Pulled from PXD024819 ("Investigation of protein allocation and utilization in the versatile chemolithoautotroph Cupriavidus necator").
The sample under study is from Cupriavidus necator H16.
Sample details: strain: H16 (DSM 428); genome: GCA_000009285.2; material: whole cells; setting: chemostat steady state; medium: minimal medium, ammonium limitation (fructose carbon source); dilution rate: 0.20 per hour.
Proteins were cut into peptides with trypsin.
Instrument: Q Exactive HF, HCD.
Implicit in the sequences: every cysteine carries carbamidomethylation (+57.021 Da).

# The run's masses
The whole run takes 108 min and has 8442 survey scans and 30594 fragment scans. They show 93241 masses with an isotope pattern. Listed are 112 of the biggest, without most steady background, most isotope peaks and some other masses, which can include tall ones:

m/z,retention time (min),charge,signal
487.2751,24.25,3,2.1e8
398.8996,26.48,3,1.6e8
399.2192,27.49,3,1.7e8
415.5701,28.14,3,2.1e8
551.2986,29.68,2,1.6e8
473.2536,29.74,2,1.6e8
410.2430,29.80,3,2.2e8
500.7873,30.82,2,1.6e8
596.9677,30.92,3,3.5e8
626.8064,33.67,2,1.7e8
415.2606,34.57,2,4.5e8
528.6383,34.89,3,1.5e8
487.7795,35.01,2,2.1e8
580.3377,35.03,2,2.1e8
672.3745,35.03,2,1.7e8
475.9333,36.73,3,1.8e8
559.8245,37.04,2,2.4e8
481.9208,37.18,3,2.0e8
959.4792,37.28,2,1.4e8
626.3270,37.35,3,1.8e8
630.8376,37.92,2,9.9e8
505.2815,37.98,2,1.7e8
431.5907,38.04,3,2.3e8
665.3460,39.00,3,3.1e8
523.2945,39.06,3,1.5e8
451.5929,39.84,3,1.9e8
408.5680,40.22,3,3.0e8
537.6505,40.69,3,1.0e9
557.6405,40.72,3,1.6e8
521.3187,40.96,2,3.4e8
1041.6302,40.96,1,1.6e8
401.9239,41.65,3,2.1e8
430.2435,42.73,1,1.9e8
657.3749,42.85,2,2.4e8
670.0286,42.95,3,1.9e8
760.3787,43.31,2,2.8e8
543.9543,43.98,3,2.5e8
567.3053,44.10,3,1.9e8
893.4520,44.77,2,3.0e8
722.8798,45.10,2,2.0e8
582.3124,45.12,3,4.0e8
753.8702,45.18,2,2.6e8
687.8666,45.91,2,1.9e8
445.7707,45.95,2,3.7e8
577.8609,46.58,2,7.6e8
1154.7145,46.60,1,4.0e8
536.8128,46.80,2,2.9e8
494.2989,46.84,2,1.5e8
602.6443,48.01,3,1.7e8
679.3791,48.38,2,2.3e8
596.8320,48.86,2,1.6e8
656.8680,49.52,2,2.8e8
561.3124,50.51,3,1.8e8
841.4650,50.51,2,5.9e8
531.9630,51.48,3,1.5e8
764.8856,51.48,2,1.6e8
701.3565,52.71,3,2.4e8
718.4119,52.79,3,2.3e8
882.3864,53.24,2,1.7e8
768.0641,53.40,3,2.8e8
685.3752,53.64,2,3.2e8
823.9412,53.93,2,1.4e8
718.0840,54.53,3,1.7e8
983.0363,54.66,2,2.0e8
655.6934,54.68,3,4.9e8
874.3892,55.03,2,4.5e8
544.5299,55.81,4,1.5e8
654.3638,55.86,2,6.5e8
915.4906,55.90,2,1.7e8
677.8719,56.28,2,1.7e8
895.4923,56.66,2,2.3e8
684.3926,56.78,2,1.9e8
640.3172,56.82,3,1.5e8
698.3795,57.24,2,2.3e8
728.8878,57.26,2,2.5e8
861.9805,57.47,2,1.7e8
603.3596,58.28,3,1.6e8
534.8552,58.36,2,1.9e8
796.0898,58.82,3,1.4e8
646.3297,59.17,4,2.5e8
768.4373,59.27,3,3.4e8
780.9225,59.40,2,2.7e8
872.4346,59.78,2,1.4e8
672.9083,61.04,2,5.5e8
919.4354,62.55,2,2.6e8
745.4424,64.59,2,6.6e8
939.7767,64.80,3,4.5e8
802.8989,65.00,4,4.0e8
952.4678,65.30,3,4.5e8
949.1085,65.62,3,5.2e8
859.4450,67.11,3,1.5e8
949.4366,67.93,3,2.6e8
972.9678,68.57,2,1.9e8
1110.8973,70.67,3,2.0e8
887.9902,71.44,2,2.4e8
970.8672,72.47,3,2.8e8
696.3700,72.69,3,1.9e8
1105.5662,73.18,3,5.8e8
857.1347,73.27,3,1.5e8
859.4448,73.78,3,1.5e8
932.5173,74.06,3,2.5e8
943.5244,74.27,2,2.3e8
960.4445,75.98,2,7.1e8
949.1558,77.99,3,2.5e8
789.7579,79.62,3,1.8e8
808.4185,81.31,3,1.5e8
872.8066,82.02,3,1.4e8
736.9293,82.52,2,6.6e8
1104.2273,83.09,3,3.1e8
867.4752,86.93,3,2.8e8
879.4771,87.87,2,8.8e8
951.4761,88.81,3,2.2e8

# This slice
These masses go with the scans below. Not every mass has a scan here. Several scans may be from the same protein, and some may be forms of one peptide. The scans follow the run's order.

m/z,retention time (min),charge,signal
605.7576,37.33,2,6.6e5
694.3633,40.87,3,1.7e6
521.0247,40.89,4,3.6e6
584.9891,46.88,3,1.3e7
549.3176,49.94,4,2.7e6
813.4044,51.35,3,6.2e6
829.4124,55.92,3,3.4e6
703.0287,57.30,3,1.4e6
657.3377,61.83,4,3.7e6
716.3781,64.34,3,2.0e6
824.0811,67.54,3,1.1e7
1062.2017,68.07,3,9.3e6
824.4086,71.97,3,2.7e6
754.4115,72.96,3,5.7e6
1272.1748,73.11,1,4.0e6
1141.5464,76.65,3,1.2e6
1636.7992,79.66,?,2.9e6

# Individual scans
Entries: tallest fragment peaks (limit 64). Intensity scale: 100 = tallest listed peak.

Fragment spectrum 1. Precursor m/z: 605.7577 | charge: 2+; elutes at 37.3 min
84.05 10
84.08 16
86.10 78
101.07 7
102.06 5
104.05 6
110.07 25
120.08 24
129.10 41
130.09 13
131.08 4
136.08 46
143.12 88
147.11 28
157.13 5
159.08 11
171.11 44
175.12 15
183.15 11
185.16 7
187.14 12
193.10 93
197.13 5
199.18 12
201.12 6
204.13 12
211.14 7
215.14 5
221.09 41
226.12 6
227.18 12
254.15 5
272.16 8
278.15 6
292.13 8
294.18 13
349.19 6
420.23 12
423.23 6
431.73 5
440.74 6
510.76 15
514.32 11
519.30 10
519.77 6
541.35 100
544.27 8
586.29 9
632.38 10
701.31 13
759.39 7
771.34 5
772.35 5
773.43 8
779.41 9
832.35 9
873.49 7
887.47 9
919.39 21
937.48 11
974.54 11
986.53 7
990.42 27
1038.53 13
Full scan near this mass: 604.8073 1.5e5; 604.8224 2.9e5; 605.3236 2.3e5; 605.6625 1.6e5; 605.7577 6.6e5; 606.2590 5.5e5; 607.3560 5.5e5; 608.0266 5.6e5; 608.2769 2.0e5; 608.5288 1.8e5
Peak labels:
mz,ion
147.11,y1
294.18,y2
423.23,y3
586.29,y4
701.31,y5
832.35,y6
919.39,y7
990.42,y8
221.09,b2
292.13,b3
129.10,y1-H2O
130.09,y1-NH3
193.10,a2
84.05,imm E-H2O
84.08,imm K-NH3
102.06,imm E
104.05,imm M
120.08,imm F
136.08,imm Y
Candidate: GYASMDYEFK, probability 99%
Source protein: Elongation factor 4 (lepA, Q0K8N0)

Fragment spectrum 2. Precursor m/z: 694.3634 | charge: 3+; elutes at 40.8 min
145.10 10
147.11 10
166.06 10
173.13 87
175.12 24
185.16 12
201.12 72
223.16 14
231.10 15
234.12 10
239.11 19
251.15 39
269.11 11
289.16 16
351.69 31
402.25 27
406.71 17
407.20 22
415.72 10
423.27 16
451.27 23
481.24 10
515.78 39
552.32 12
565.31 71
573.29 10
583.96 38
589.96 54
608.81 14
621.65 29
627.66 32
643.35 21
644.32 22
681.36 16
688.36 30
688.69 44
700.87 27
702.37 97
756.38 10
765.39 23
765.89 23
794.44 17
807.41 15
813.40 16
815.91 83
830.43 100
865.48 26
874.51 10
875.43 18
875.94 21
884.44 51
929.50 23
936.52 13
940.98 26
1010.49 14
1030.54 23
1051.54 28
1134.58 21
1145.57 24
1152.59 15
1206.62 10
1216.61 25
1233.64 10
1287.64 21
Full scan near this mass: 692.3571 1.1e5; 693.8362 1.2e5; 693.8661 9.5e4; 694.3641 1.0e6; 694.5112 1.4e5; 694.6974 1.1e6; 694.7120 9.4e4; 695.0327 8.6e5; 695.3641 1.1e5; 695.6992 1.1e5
Peak labels:
mz,ion
175.12,y1
289.16,y2
402.25,y3
565.31,y4
702.37,y5
351.69,y5^2
830.43,y6
415.72,y6^2
929.50,y7
1030.54,y8
515.78,y8^2
1145.57,y9
573.29,y9^2
1216.61,y10
608.81,y10^2
1287.64,y11
644.32,y11^2
700.87,y12^2
765.39,y13^2
815.91,y14^2
884.44,y15^2
589.96,y15^3
940.98,y16^2
627.66,y16^3
201.12,b2
451.27,b4
552.32,b5
681.36,b6
794.44,b7
865.48,b8
936.52,b9
1051.54,b10
1152.59,b11
813.40,y6-NH3
407.20,y6-NH3^2
756.38,y13-H2O^2
807.41,y14-NH3^2
875.43,y15-H2O^2
875.94,y15-NH3^2
1134.58,b11-H2O
1233.64,b12-H2O
173.13,a2
423.27,a4
688.36,prec-H2O^3
688.69,prec-NH3^3
223.16,internal-LH-CO
231.10,internal-TE
239.11,internal-HT
251.15,internal-LH
765.89,y13^2+i
Candidate: TVLHTELAADTVQHYLNR, probability 99%
Source protein: RNA polymerase sigma factor RpoS (rpoS, Q0K953)

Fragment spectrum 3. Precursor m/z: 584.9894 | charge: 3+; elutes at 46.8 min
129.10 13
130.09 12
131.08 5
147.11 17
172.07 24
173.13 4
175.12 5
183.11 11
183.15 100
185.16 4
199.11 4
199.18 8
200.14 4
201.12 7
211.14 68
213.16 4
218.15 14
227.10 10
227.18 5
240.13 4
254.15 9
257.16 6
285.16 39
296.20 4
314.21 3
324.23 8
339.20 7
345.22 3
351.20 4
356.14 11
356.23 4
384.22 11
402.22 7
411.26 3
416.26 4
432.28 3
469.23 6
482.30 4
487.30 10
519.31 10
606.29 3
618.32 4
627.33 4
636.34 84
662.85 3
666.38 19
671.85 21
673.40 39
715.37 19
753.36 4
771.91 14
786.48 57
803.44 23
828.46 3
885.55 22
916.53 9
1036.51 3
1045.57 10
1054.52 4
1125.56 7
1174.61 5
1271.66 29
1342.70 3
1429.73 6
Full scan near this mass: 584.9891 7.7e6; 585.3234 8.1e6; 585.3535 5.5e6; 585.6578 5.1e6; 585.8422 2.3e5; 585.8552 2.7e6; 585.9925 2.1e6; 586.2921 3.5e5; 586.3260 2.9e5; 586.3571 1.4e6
Peak labels:
mz,ion
147.11,y1
218.15,y2
432.28,y4
519.31,y5
666.38,y6
803.44,y7
402.22,y7^2
916.53,y8
1045.57,y9
1174.61,y10
1271.66,y11
636.34,y11^2
1342.70,y12
671.85,y12^2
1429.73,y13
715.37,y13^2
771.91,y14^2
828.46,y15^2
211.14,b2
324.23,b3
411.26,b4
482.30,b5
129.10,y1-H2O
130.09,y1-NH3
200.14,y2-H2O
201.12,y2-NH3
314.21,y3-NH3
627.33,y11-H2O^2
662.85,y12-H2O^2
183.15,a2
199.11,internal-PE-CO
199.18,internal-LL-CO
227.10,internal-PE
227.18,internal-LL
356.14,internal-PEE
469.23,internal-PEEL
606.29,internal-PEELH
753.36,internal-PEELHF
Candidate: PLLSAPEELHFSTLAK, probability 99%
Source protein: RNA polymerase sigma factor RpoS (rpoS, Q0K953)

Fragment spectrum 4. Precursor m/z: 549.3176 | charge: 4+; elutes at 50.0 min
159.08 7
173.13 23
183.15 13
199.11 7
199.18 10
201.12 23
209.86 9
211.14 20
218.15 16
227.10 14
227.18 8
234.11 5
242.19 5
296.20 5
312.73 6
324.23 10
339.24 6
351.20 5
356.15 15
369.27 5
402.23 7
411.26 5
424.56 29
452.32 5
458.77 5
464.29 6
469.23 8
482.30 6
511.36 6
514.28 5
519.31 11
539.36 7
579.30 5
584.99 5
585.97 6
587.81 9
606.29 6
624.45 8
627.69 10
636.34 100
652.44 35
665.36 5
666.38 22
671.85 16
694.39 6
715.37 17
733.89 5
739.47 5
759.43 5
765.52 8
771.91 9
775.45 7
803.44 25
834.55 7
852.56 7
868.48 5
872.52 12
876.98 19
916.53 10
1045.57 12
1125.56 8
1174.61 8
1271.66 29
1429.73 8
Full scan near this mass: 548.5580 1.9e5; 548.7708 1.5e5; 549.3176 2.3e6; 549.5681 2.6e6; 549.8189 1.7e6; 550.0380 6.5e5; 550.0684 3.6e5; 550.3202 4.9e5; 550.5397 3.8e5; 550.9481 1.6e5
Against scan 3, the neutral mass is about 441.29 Da heavier. Shared peaks include scan 3's y9, y10, y11, y11^2, y12^2, y13, y13^2 and y14^2. Moved by the same mass: scan 3's b2 to 652.44 (b6 here), b3 to 765.52 (b7 here), b4 to 852.56 (b8 here).
Peak labels:
mz,ion
218.15,y2
519.31,y5
666.38,y6
803.44,y7
402.23,y7^2
916.53,y8
458.77,y8^2
1045.57,y9
1174.61,y10
587.81,y10^2
1271.66,y11
636.34,y11^2
424.56,y11^3
671.85,y12^2
1429.73,y13
715.37,y13^2
771.91,y14^2
876.98,y16^2
584.99,y16^3
627.69,y17^3
694.39,y19^3
201.12,b2
539.36,b5
652.44,b6
765.52,b7
852.56,b8
514.28,y9-H2O^2
296.20,b3-H2O
834.55,b8-H2O
173.13,a2
511.36,a5
624.45,a6
159.08,internal-SA
183.15,internal-PL-CO
199.11,internal-PE-CO
199.18,internal-LL-CO
211.14,internal-PL
227.10,internal-PE
227.18,internal-LL
242.19,internal-IK
324.23,internal-PLL
339.24,internal-IKP
356.15,internal-PEE
411.26,internal-PLLS
452.32,internal-IKPL
469.23,internal-PEEL
482.30,internal-PLLSA
606.29,internal-PEELH
Candidate: ISIKPLLSAPEELHFSTLAK, probability 99%
Source protein: RNA polymerase sigma factor RpoS (rpoS, Q0K953)

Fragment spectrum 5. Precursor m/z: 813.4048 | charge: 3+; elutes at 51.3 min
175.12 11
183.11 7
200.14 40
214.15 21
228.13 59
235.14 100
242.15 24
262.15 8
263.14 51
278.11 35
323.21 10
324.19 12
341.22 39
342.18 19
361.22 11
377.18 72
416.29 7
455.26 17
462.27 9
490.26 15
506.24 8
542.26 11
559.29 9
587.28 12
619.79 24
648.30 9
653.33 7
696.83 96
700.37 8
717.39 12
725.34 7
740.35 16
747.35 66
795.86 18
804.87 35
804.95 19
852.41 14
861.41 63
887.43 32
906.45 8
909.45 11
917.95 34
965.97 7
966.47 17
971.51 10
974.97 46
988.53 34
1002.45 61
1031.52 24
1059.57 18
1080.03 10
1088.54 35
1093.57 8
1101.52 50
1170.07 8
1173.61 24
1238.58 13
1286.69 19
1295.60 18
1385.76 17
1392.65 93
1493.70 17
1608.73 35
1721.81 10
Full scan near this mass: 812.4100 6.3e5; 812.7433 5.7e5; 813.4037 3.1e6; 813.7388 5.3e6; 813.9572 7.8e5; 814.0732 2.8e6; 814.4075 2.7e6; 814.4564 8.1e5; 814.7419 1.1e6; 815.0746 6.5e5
Peak labels:
mz,ion
175.12,y1
262.15,y2
361.22,y3
653.33,y5
740.35,y6
887.43,y7
1002.45,y8
1101.52,y9
1238.58,y10
619.79,y10^2
1295.60,y11
648.30,y11^2
1392.65,y12
696.83,y12^2
1493.70,y13
747.35,y13^2
1608.73,y14
804.87,y14^2
1721.81,y15
861.41,y15^2
917.95,y16^2
1031.52,y18^2
1088.54,y19^2
1170.07,y20^2
263.14,b2
377.18,b3
490.26,b4
717.39,b6
974.97,b17^2
542.26,y9-H2O^2
795.86,y14-H2O^2
852.41,y15-H2O^2
587.28,b5-NH3
700.37,b6-NH3
965.97,b17-H2O^2
966.47,b17-NH3^2
1080.03,b19-H2O^2
235.14,a2
462.27,a4
200.14,internal-NL-CO
228.13,internal-NL
278.11,internal-YN
342.18,internal-NLN
455.26,internal-NLNL
506.24,internal-PGHVD
Candidate: VYNLNLIDTPGHVDFSYEVSR, probability 99%
Source protein: Elongation factor 4 (lepA, Q0K8N0)
Likely also present: QIVLNAGEEASVVVAK, charge 2, m/z 813.96; its peaks: b2 242.15, b3 341.22, y4 416.29, y10 988.53, y11 1059.57, y12 1173.61, y13 1286.69, y14 1385.76

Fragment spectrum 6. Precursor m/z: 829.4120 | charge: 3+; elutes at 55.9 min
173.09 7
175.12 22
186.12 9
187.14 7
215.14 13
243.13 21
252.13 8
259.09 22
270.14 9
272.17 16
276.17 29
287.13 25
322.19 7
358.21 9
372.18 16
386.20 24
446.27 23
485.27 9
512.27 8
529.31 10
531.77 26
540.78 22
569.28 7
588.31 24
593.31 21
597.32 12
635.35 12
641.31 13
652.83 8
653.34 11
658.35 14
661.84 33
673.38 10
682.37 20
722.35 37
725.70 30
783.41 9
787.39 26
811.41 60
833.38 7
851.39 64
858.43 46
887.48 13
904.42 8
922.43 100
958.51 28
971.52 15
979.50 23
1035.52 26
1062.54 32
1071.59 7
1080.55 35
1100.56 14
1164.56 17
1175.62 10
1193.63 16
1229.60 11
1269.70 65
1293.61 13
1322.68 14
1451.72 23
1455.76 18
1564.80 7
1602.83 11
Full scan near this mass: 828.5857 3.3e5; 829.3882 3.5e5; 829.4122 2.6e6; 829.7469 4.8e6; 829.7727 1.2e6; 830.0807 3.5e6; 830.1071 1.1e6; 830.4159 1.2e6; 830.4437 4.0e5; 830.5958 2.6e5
Peak labels:
mz,ion
175.12,y1
276.17,y2
446.27,y4
593.31,y5
722.35,y6
851.39,y7
922.43,y8
1035.52,y9
1164.56,y10
1293.61,y11
569.28,b5
682.37,b6
811.41,b7
979.50,b9
1080.55,b10
540.78,b10^2
1193.63,b11
597.32,b11^2
1322.68,b12
661.84,b12^2
1451.72,b13
1564.80,b14
186.12,y3-H2O^2
529.31,y5-CH4SO
658.35,y6-CH4SO
787.39,y7-CH4SO
833.38,y7-H2O
858.43,y8-CH4SO
904.42,y8-H2O
971.52,y9-CH4SO
1100.56,y10-CH4SO
1229.60,y11-CH4SO
1062.54,b10-H2O
531.77,b10-H2O^2
1175.62,b11-H2O
588.31,b11-H2O^2
652.83,b12-H2O^2
187.14,internal-TL-CO
215.14,internal-TL
243.13,internal-IE
252.13,internal-PAT-H2O
259.09,internal-EE
270.14,internal-PAT
372.18,internal-LEE
512.27,internal-PATLE
641.31,internal-PATLEE
653.34,b12-H2O^2+i
Candidate: FGLNHIEPATLEELAEEM(+15.99)GLTR, probability 99%
Source protein: RNA polymerase sigma factor RpoS (rpoS, Q0K953)
Likely also present: TANVVLNTAFGEPTIAVDTHIFR, charge 3, m/z 829.44; its peaks: b2 173.09, b3 287.13, y2 322.19, b4 386.20, b5 485.27, y5 673.38, y7 887.48, y8 958.51, y9 1071.59, y11 1269.70, y13 1455.76, y14 1602.83

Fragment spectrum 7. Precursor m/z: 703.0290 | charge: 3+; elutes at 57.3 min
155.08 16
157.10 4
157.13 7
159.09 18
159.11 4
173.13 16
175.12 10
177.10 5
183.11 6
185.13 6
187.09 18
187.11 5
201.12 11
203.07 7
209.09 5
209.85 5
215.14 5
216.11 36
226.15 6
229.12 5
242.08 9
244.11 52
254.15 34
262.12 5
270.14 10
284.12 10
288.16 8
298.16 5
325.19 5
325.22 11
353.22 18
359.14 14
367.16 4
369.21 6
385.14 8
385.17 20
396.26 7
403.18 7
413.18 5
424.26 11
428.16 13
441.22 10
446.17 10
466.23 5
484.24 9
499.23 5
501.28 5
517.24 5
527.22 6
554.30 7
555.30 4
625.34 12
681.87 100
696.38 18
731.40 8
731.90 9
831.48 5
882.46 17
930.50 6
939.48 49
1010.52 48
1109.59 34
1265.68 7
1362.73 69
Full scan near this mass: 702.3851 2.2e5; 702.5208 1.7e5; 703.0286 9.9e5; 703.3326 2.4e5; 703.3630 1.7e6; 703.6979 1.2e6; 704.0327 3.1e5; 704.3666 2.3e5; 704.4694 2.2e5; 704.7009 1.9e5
Peak labels:
mz,ion
175.12,y1
441.22,y3
554.30,y4
625.34,y5
696.38,y6
882.46,y7
939.48,y8
1010.52,y9
1109.59,y10
555.30,y10^2
1265.68,y12
1362.73,y13
681.87,y13^2
731.40,y14^2
244.11,b2
359.14,b3
446.17,b4
428.16,b4-H2O
527.22,b5-H2O
216.11,a2
155.08,internal-PG
157.10,internal-GV
157.13,internal-AL-CO
159.11,internal-SV-CO
173.13,internal-VT-CO
183.11,internal-VT-H2O
185.13,internal-AL
187.11,internal-SV
201.12,internal-VT
203.07,internal-DS
254.15,internal-VPG
270.14,internal-SVT-H2O
288.16,internal-SVT
353.22,internal-VPGV
403.18,internal-DSVT
424.26,internal-PGVVA
159.09,imm W
731.90,y14^2+i
Candidate: GWDSVTVPGVVAGWAALHER, probability 99%
Source protein: Glutathione hydrolase proenzyme (ggt2b, Q0K812)

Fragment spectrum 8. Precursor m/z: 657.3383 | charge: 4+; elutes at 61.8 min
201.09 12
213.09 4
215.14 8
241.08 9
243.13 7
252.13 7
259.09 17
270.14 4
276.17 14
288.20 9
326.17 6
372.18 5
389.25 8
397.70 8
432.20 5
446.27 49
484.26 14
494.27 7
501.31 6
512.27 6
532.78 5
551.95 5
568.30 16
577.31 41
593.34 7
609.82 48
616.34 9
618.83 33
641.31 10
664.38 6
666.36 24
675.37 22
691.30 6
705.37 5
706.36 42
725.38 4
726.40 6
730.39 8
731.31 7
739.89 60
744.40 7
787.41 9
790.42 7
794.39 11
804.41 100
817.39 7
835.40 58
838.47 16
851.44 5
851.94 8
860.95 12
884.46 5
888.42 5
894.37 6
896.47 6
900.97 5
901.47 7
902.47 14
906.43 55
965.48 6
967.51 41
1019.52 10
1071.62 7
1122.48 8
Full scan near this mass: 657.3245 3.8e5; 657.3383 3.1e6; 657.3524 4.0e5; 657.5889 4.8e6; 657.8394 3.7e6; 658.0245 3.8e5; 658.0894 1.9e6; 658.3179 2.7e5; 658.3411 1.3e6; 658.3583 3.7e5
Peak labels:
mz,ion
276.17,y2
389.25,y3
446.27,y4
577.31,y5
706.36,y6
835.40,y7
906.43,y8
1019.52,y9
725.38,b6
838.47,b7
967.51,b8
484.26,b8^2
532.78,b9^2
568.30,b10^2
618.83,b11^2
675.37,b12^2
739.89,b13^2
804.41,b14^2
860.95,b15^2
896.47,b16^2
817.39,y7-H2O
888.42,y8-H2O
609.82,b11-H2O^2
666.36,b12-H2O^2
851.94,b15-H2O^2
201.09,internal-AE
215.14,internal-TL
241.08,internal-EE-H2O
243.13,internal-IE
252.13,internal-PAT-H2O
259.09,internal-EE
270.14,internal-PAT
372.18,internal-LEE
512.27,internal-PATLE
641.31,internal-PATLEE
Candidate: RFGLNHIEPATLEELAEEMGLTR, probability 99%
Source protein: RNA polymerase sigma factor RpoS (rpoS, Q0K953)

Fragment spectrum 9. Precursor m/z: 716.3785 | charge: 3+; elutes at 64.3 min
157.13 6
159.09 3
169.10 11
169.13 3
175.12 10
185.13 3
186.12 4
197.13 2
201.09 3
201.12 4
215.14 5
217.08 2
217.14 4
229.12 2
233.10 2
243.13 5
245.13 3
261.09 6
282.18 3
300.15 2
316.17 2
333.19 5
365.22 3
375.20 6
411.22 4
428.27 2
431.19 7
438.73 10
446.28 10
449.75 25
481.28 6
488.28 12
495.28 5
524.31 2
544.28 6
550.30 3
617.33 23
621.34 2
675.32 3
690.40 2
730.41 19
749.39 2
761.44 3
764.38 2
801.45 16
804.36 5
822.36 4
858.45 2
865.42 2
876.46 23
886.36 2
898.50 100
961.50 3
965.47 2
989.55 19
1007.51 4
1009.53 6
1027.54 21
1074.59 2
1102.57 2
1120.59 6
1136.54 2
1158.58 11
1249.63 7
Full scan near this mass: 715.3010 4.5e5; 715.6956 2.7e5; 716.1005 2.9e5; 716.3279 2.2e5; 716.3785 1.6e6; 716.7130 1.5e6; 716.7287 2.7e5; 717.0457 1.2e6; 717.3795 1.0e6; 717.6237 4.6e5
Peak labels:
mz,ion
175.12,y1
375.20,y3
488.28,y4
617.33,y5
730.41,y6
801.45,y7
898.50,y8
449.75,y8^2
1027.54,y9
1158.58,y10
333.19,b3
446.28,b4
690.40,b6
761.44,b7
876.46,b8
438.73,b8^2
989.55,b9
495.28,b9^2
1120.59,b10
1249.63,b11
1009.53,y9-H2O
316.17,b3-NH3
428.27,b4-H2O
858.45,b8-H2O
1102.57,b10-H2O
157.13,internal-AI-CO
169.10,internal-PA
185.13,internal-AI
186.12,internal-GK
201.09,internal-AE
201.12,internal-DL-CO
215.14,internal-IE-CO
217.14,internal-PF-CO
229.12,internal-DL
233.10,internal-ME-CO
243.13,internal-IE
245.13,internal-PF
261.09,internal-ME
282.18,internal-PAI
300.15,internal-ADL
411.22,internal-EPAI
431.19,internal-PFAD
524.31,internal-PAIEI
544.28,internal-PFADL
675.32,internal-PFADLM
Candidate: FGKLPFADLMEPAIEIAER, probability 99%
Source protein: Glutathione hydrolase proenzyme (ggt2b, Q0K812)

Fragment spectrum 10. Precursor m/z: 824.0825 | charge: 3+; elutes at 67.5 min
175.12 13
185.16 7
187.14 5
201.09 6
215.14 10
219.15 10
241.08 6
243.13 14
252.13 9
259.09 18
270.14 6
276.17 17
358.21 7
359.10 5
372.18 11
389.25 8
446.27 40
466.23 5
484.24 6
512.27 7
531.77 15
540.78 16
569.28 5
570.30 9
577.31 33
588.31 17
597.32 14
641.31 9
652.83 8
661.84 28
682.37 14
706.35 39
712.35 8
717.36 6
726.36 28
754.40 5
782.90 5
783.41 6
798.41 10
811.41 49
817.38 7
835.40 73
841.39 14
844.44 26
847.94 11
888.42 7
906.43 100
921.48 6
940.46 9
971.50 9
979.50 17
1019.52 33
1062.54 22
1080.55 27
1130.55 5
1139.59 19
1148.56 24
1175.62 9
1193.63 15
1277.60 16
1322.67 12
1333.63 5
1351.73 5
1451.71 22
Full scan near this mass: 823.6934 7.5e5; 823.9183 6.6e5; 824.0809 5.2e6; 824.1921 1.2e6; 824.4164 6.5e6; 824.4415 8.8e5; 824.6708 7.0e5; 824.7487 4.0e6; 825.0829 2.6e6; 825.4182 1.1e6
Against scan 6, the neutral mass is about 15.99 Da lighter. The peaks in common include scan 6's b11, b11^2, b12, b12^2, b13, y1, y2 and y4. Moved by the same mass: that scan's y5 to 577.31, y6 to 706.35, y7 to 835.40, y8 to 906.43, y9 to 1019.52.
Peak labels:
mz,ion
175.12,y1
276.17,y2
389.25,y3
446.27,y4
577.31,y5
706.35,y6
835.40,y7
906.43,y8
1019.52,y9
1148.56,y10
1277.60,y11
569.28,b5
682.37,b6
811.41,b7
979.50,b9
1080.55,b10
540.78,b10^2
1193.63,b11
597.32,b11^2
1322.67,b12
661.84,b12^2
1451.71,b13
726.36,b13^2
782.90,b14^2
817.38,y7-H2O
888.42,y8-H2O
1130.55,y10-H2O
1062.54,b10-H2O
531.77,b10-H2O^2
1175.62,b11-H2O
588.31,b11-H2O^2
652.83,b12-H2O^2
717.36,b13-H2O^2
187.14,internal-TL-CO
201.09,internal-AE
215.14,internal-TL
241.08,internal-EE-H2O
243.13,internal-IE
252.13,internal-PAT-H2O
259.09,internal-EE
270.14,internal-PAT
372.18,internal-LEE
512.27,internal-PATLE
641.31,internal-PATLEE
783.41,b14^2+i
Candidate: FGLNHIEPATLEELAEEMGLTR, probability 99%
Source protein: RNA polymerase sigma factor RpoS (rpoS, Q0K953)

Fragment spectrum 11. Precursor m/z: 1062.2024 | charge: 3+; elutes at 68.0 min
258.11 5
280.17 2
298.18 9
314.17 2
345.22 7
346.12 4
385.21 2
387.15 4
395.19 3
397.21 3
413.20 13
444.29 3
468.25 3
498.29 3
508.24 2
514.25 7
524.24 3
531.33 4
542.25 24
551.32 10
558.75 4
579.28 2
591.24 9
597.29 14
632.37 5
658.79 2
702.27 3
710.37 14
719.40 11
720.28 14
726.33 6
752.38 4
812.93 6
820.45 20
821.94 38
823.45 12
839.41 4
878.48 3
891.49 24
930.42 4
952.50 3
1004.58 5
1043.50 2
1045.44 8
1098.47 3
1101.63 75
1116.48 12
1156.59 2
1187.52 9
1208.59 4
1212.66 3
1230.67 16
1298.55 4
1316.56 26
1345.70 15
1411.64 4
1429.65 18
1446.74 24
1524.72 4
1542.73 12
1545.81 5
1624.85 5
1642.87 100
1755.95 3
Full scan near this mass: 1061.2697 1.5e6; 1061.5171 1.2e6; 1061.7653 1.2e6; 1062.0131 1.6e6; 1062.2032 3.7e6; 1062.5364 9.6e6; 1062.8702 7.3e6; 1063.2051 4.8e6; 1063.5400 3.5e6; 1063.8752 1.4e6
Peak labels:
mz,ion
345.22,y3
444.29,y4
531.33,y5
632.37,y6
719.40,y7
820.45,y8
891.49,y9
1004.58,y10
1101.63,y11
551.32,y11^2
1230.67,y12
1345.70,y13
1446.74,y14
1545.81,y15
1642.87,y16
821.94,y16^2
1755.95,y17
878.48,y17^2
258.11,b3
387.15,b4
591.24,b6
720.28,b7
1045.44,b10
1116.48,b11
1187.52,b12
1316.56,b13
1429.65,b14
1542.73,b15
1212.66,y12-H2O
1624.85,y16-H2O
812.93,y16-H2O^2
702.27,b7-H2O
1098.47,b11-H2O
1298.55,b13-H2O
1411.64,b14-H2O
1524.72,b15-H2O
280.17,internal-PVT-H2O
298.18,internal-PVT
314.17,internal-AEL
346.12,internal-TDE
385.21,internal-LAAE
397.21,internal-PDLA
413.20,internal-PVTD
468.25,internal-PDLAA
542.25,internal-PVTDE
597.29,internal-PDLAAE
Candidate: ADAEGFEPDLAAELIPVTDEPIATSTSVGLR, probability 99%
Source protein: RNA polymerase sigma factor RpoS (rpoS, Q0K953)

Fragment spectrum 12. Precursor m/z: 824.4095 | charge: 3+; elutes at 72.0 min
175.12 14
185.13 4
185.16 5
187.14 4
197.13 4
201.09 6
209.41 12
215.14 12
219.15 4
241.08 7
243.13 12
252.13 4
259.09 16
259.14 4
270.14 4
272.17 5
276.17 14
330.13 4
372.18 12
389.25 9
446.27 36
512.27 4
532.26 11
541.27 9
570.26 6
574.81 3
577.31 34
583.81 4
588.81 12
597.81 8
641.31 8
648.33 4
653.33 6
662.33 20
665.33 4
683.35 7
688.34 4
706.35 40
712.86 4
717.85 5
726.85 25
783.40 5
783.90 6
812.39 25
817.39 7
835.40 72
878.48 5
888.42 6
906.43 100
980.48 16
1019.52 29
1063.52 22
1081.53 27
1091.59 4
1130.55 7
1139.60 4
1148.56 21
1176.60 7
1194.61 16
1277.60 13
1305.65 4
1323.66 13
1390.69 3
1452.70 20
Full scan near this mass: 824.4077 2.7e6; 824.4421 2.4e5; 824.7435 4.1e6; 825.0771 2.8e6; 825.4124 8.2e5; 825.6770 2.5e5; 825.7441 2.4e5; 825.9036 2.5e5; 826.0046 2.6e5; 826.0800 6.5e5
Relative to scan 10, the neutral mass is about 0.98 Da heavier. Recurring here: scan 10's y4, y5, y6, y7, y8, y9, y10 and y11. Shifted by that mass: scan 10's b5 to 570.26, b6 to 683.35, b7 to 812.39, b9 to 980.48, b10 to 1081.53.
Peak labels:
mz,ion
175.12,y1
276.17,y2
389.25,y3
446.27,y4
577.31,y5
706.35,y6
835.40,y7
906.43,y8
1019.52,y9
1148.56,y10
1277.60,y11
1390.69,y12
570.26,b5
683.35,b6
812.39,b7
980.48,b9
1081.53,b10
541.27,b10^2
1194.61,b11
597.81,b11^2
1323.66,b12
662.33,b12^2
1452.70,b13
726.85,b13^2
783.40,b14^2
259.14,y2-NH3
688.34,y6-H2O
817.39,y7-H2O
888.42,y8-H2O
1130.55,y10-H2O
1063.52,b10-H2O
532.26,b10-H2O^2
1176.60,b11-H2O
588.81,b11-H2O^2
1305.65,b12-H2O
653.33,b12-H2O^2
717.85,b13-H2O^2
185.13,internal-LA
187.14,internal-TL-CO
197.13,internal-TL-H2O
201.09,internal-AE
215.14,internal-TL
241.08,internal-EE-H2O
243.13,internal-IE
252.13,internal-PAT-H2O
259.09,internal-EE
270.14,internal-PAT
330.13,internal-AEE
372.18,internal-LEE
512.27,internal-PATLE
641.31,internal-PATLEE
783.90,b14^2+i
Candidate: FGLN(+0.98)HIEPATLEELAEEMGLTR, probability 90%
Source protein: RNA polymerase sigma factor RpoS (rpoS, Q0K953)

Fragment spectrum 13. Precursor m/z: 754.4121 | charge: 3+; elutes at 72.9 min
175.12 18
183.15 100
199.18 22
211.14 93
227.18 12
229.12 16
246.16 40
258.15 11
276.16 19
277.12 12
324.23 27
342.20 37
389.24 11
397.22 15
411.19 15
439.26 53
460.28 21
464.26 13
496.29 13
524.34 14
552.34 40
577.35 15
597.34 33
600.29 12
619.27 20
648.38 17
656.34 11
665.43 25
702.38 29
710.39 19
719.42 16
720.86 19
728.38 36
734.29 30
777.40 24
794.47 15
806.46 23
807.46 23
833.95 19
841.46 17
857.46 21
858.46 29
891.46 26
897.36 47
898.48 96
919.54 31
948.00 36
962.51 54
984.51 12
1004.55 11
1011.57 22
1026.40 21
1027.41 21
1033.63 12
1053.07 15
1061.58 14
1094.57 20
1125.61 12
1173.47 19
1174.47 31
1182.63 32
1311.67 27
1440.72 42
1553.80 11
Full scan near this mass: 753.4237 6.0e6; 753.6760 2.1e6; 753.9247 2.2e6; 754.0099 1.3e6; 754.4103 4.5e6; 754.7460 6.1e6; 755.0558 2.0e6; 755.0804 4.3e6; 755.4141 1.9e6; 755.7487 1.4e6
Peak labels:
mz,ion
276.16,y2
389.24,y3
460.28,y4
597.34,y5
728.38,y6
841.46,y7
898.48,y8
1011.57,y9
1125.61,y10
1182.63,y11
1311.67,y12
656.34,y12^2
1440.72,y13
720.86,y13^2
1553.80,y14
777.40,y14^2
833.95,y15^2
891.46,y16^2
948.00,y17^2
1004.55,y18^2
1053.07,y19^2
702.38,y19^3
258.15,y2-H2O
1061.58,b10-H2O
324.23,internal-PLL
342.20,internal-LLD
439.26,internal-PLLD
552.34,internal-PLLDL
665.43,internal-PLLDLI
Candidate: GVPLLDLIEEGNLGLMHAIEK, probability 99%
Source protein: RNA polymerase sigma factor RpoS (rpoS, Q0K953)
Likely also present: GTPGFSGADLANLVNEAALFAAR, charge 3, m/z 754.72; its peaks: y1 175.12, y2 246.16, y4 464.26, y5 577.35, y6 648.38, y7 719.42, y9 962.51

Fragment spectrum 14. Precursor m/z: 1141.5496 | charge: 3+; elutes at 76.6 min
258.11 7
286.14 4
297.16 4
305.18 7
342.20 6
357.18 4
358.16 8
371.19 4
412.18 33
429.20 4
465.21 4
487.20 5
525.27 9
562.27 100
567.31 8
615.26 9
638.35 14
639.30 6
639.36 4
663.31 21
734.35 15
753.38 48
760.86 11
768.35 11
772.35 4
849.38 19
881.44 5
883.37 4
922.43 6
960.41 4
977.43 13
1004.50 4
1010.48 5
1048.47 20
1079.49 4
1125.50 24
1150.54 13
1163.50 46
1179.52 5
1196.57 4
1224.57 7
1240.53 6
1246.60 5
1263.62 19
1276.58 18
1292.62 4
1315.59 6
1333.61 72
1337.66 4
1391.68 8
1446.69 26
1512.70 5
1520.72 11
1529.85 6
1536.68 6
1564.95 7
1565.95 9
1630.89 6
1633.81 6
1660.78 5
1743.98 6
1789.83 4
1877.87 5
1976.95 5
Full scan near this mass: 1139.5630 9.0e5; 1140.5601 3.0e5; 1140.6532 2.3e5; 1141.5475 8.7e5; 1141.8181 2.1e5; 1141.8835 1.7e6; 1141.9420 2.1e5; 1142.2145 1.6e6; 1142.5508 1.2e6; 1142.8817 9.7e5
Peak labels:
mz,ion
305.18,y3
465.21,y4
562.27,y5
663.31,y6
734.35,y7
849.38,y8
977.43,y9
1048.47,y10
1163.50,y11
1276.58,y12
1333.61,y13
1446.69,y14
1660.78,y16
1789.83,y17
342.20,b3
567.31,b5
638.35,b6
753.38,b7
1079.49,b10
1150.54,b11
1263.62,b12
1391.68,b13
1520.72,b14
1633.81,b15
1877.87,b17
1976.95,b18
960.41,y9-NH3
1315.59,y13-H2O
1246.60,b12-NH3
258.11,internal-QE
286.14,internal-GID
297.16,internal-PQA
357.18,internal-GIDA
358.16,internal-IED
371.19,internal-IQE
412.18,internal-PQAD
487.20,internal-EIED
Candidate: IDLPQADPDNAIQEIEDVIGIDAQDATPCSAK, probability 99%
Source protein: Elongation factor 4 (lepA, Q0K8N0)

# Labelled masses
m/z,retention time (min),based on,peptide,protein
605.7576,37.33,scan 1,GYASMDYEFK,lepA
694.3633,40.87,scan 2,TVLHTELAADTVQHYLNR,rpoS
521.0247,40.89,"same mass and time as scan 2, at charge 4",TVLHTELAADTVQHYLNR,rpoS
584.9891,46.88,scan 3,PLLSAPEELHFSTLAK,rpoS
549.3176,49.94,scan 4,ISIKPLLSAPEELHFSTLAK,rpoS
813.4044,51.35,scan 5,VYNLNLIDTPGHVDFSYEVSR,lepA
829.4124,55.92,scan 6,FGLNHIEPATLEELAEEM(+15.99)GLTR,rpoS
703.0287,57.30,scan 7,GWDSVTVPGVVAGWAALHER,ggt2b
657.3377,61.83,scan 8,RFGLNHIEPATLEELAEEMGLTR,rpoS
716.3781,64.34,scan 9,FGKLPFADLMEPAIEIAER,ggt2b
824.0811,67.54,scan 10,FGLNHIEPATLEELAEEMGLTR,rpoS
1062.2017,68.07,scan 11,ADAEGFEPDLAAELIPVTDEPIATSTSVGLR,rpoS
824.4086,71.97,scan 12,FGLN(+0.98)HIEPATLEELAEEMGLTR,rpoS
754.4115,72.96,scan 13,GVPLLDLIEEGNLGLMHAIEK,rpoS
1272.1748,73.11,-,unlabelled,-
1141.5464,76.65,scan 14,IDLPQADPDNAIQEIEDVIGIDAQDATPCSAK,lepA
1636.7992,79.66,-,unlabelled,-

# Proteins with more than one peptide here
- Scans 1, 5 and 14: 3 peptides of Elongation factor 4 (lepA, Q0K8N0). These scans cover residues 70-90, 133-164 and 464-473 of its 597 residues.
- Scans 2, 3, 4, 6, 8, 10, 11, 12 and 13: 7 peptides of RNA polymerase sigma factor RpoS (rpoS, Q0K953). These scans cover residues 34-64, 109-146, 175-195 and 341-363 of its 392 residues.
- Scans 7 and 9: 2 peptides of Glutathione hydrolase proenzyme (ggt2b, Q0K812). These scans cover residues 115-153 of its 541 residues.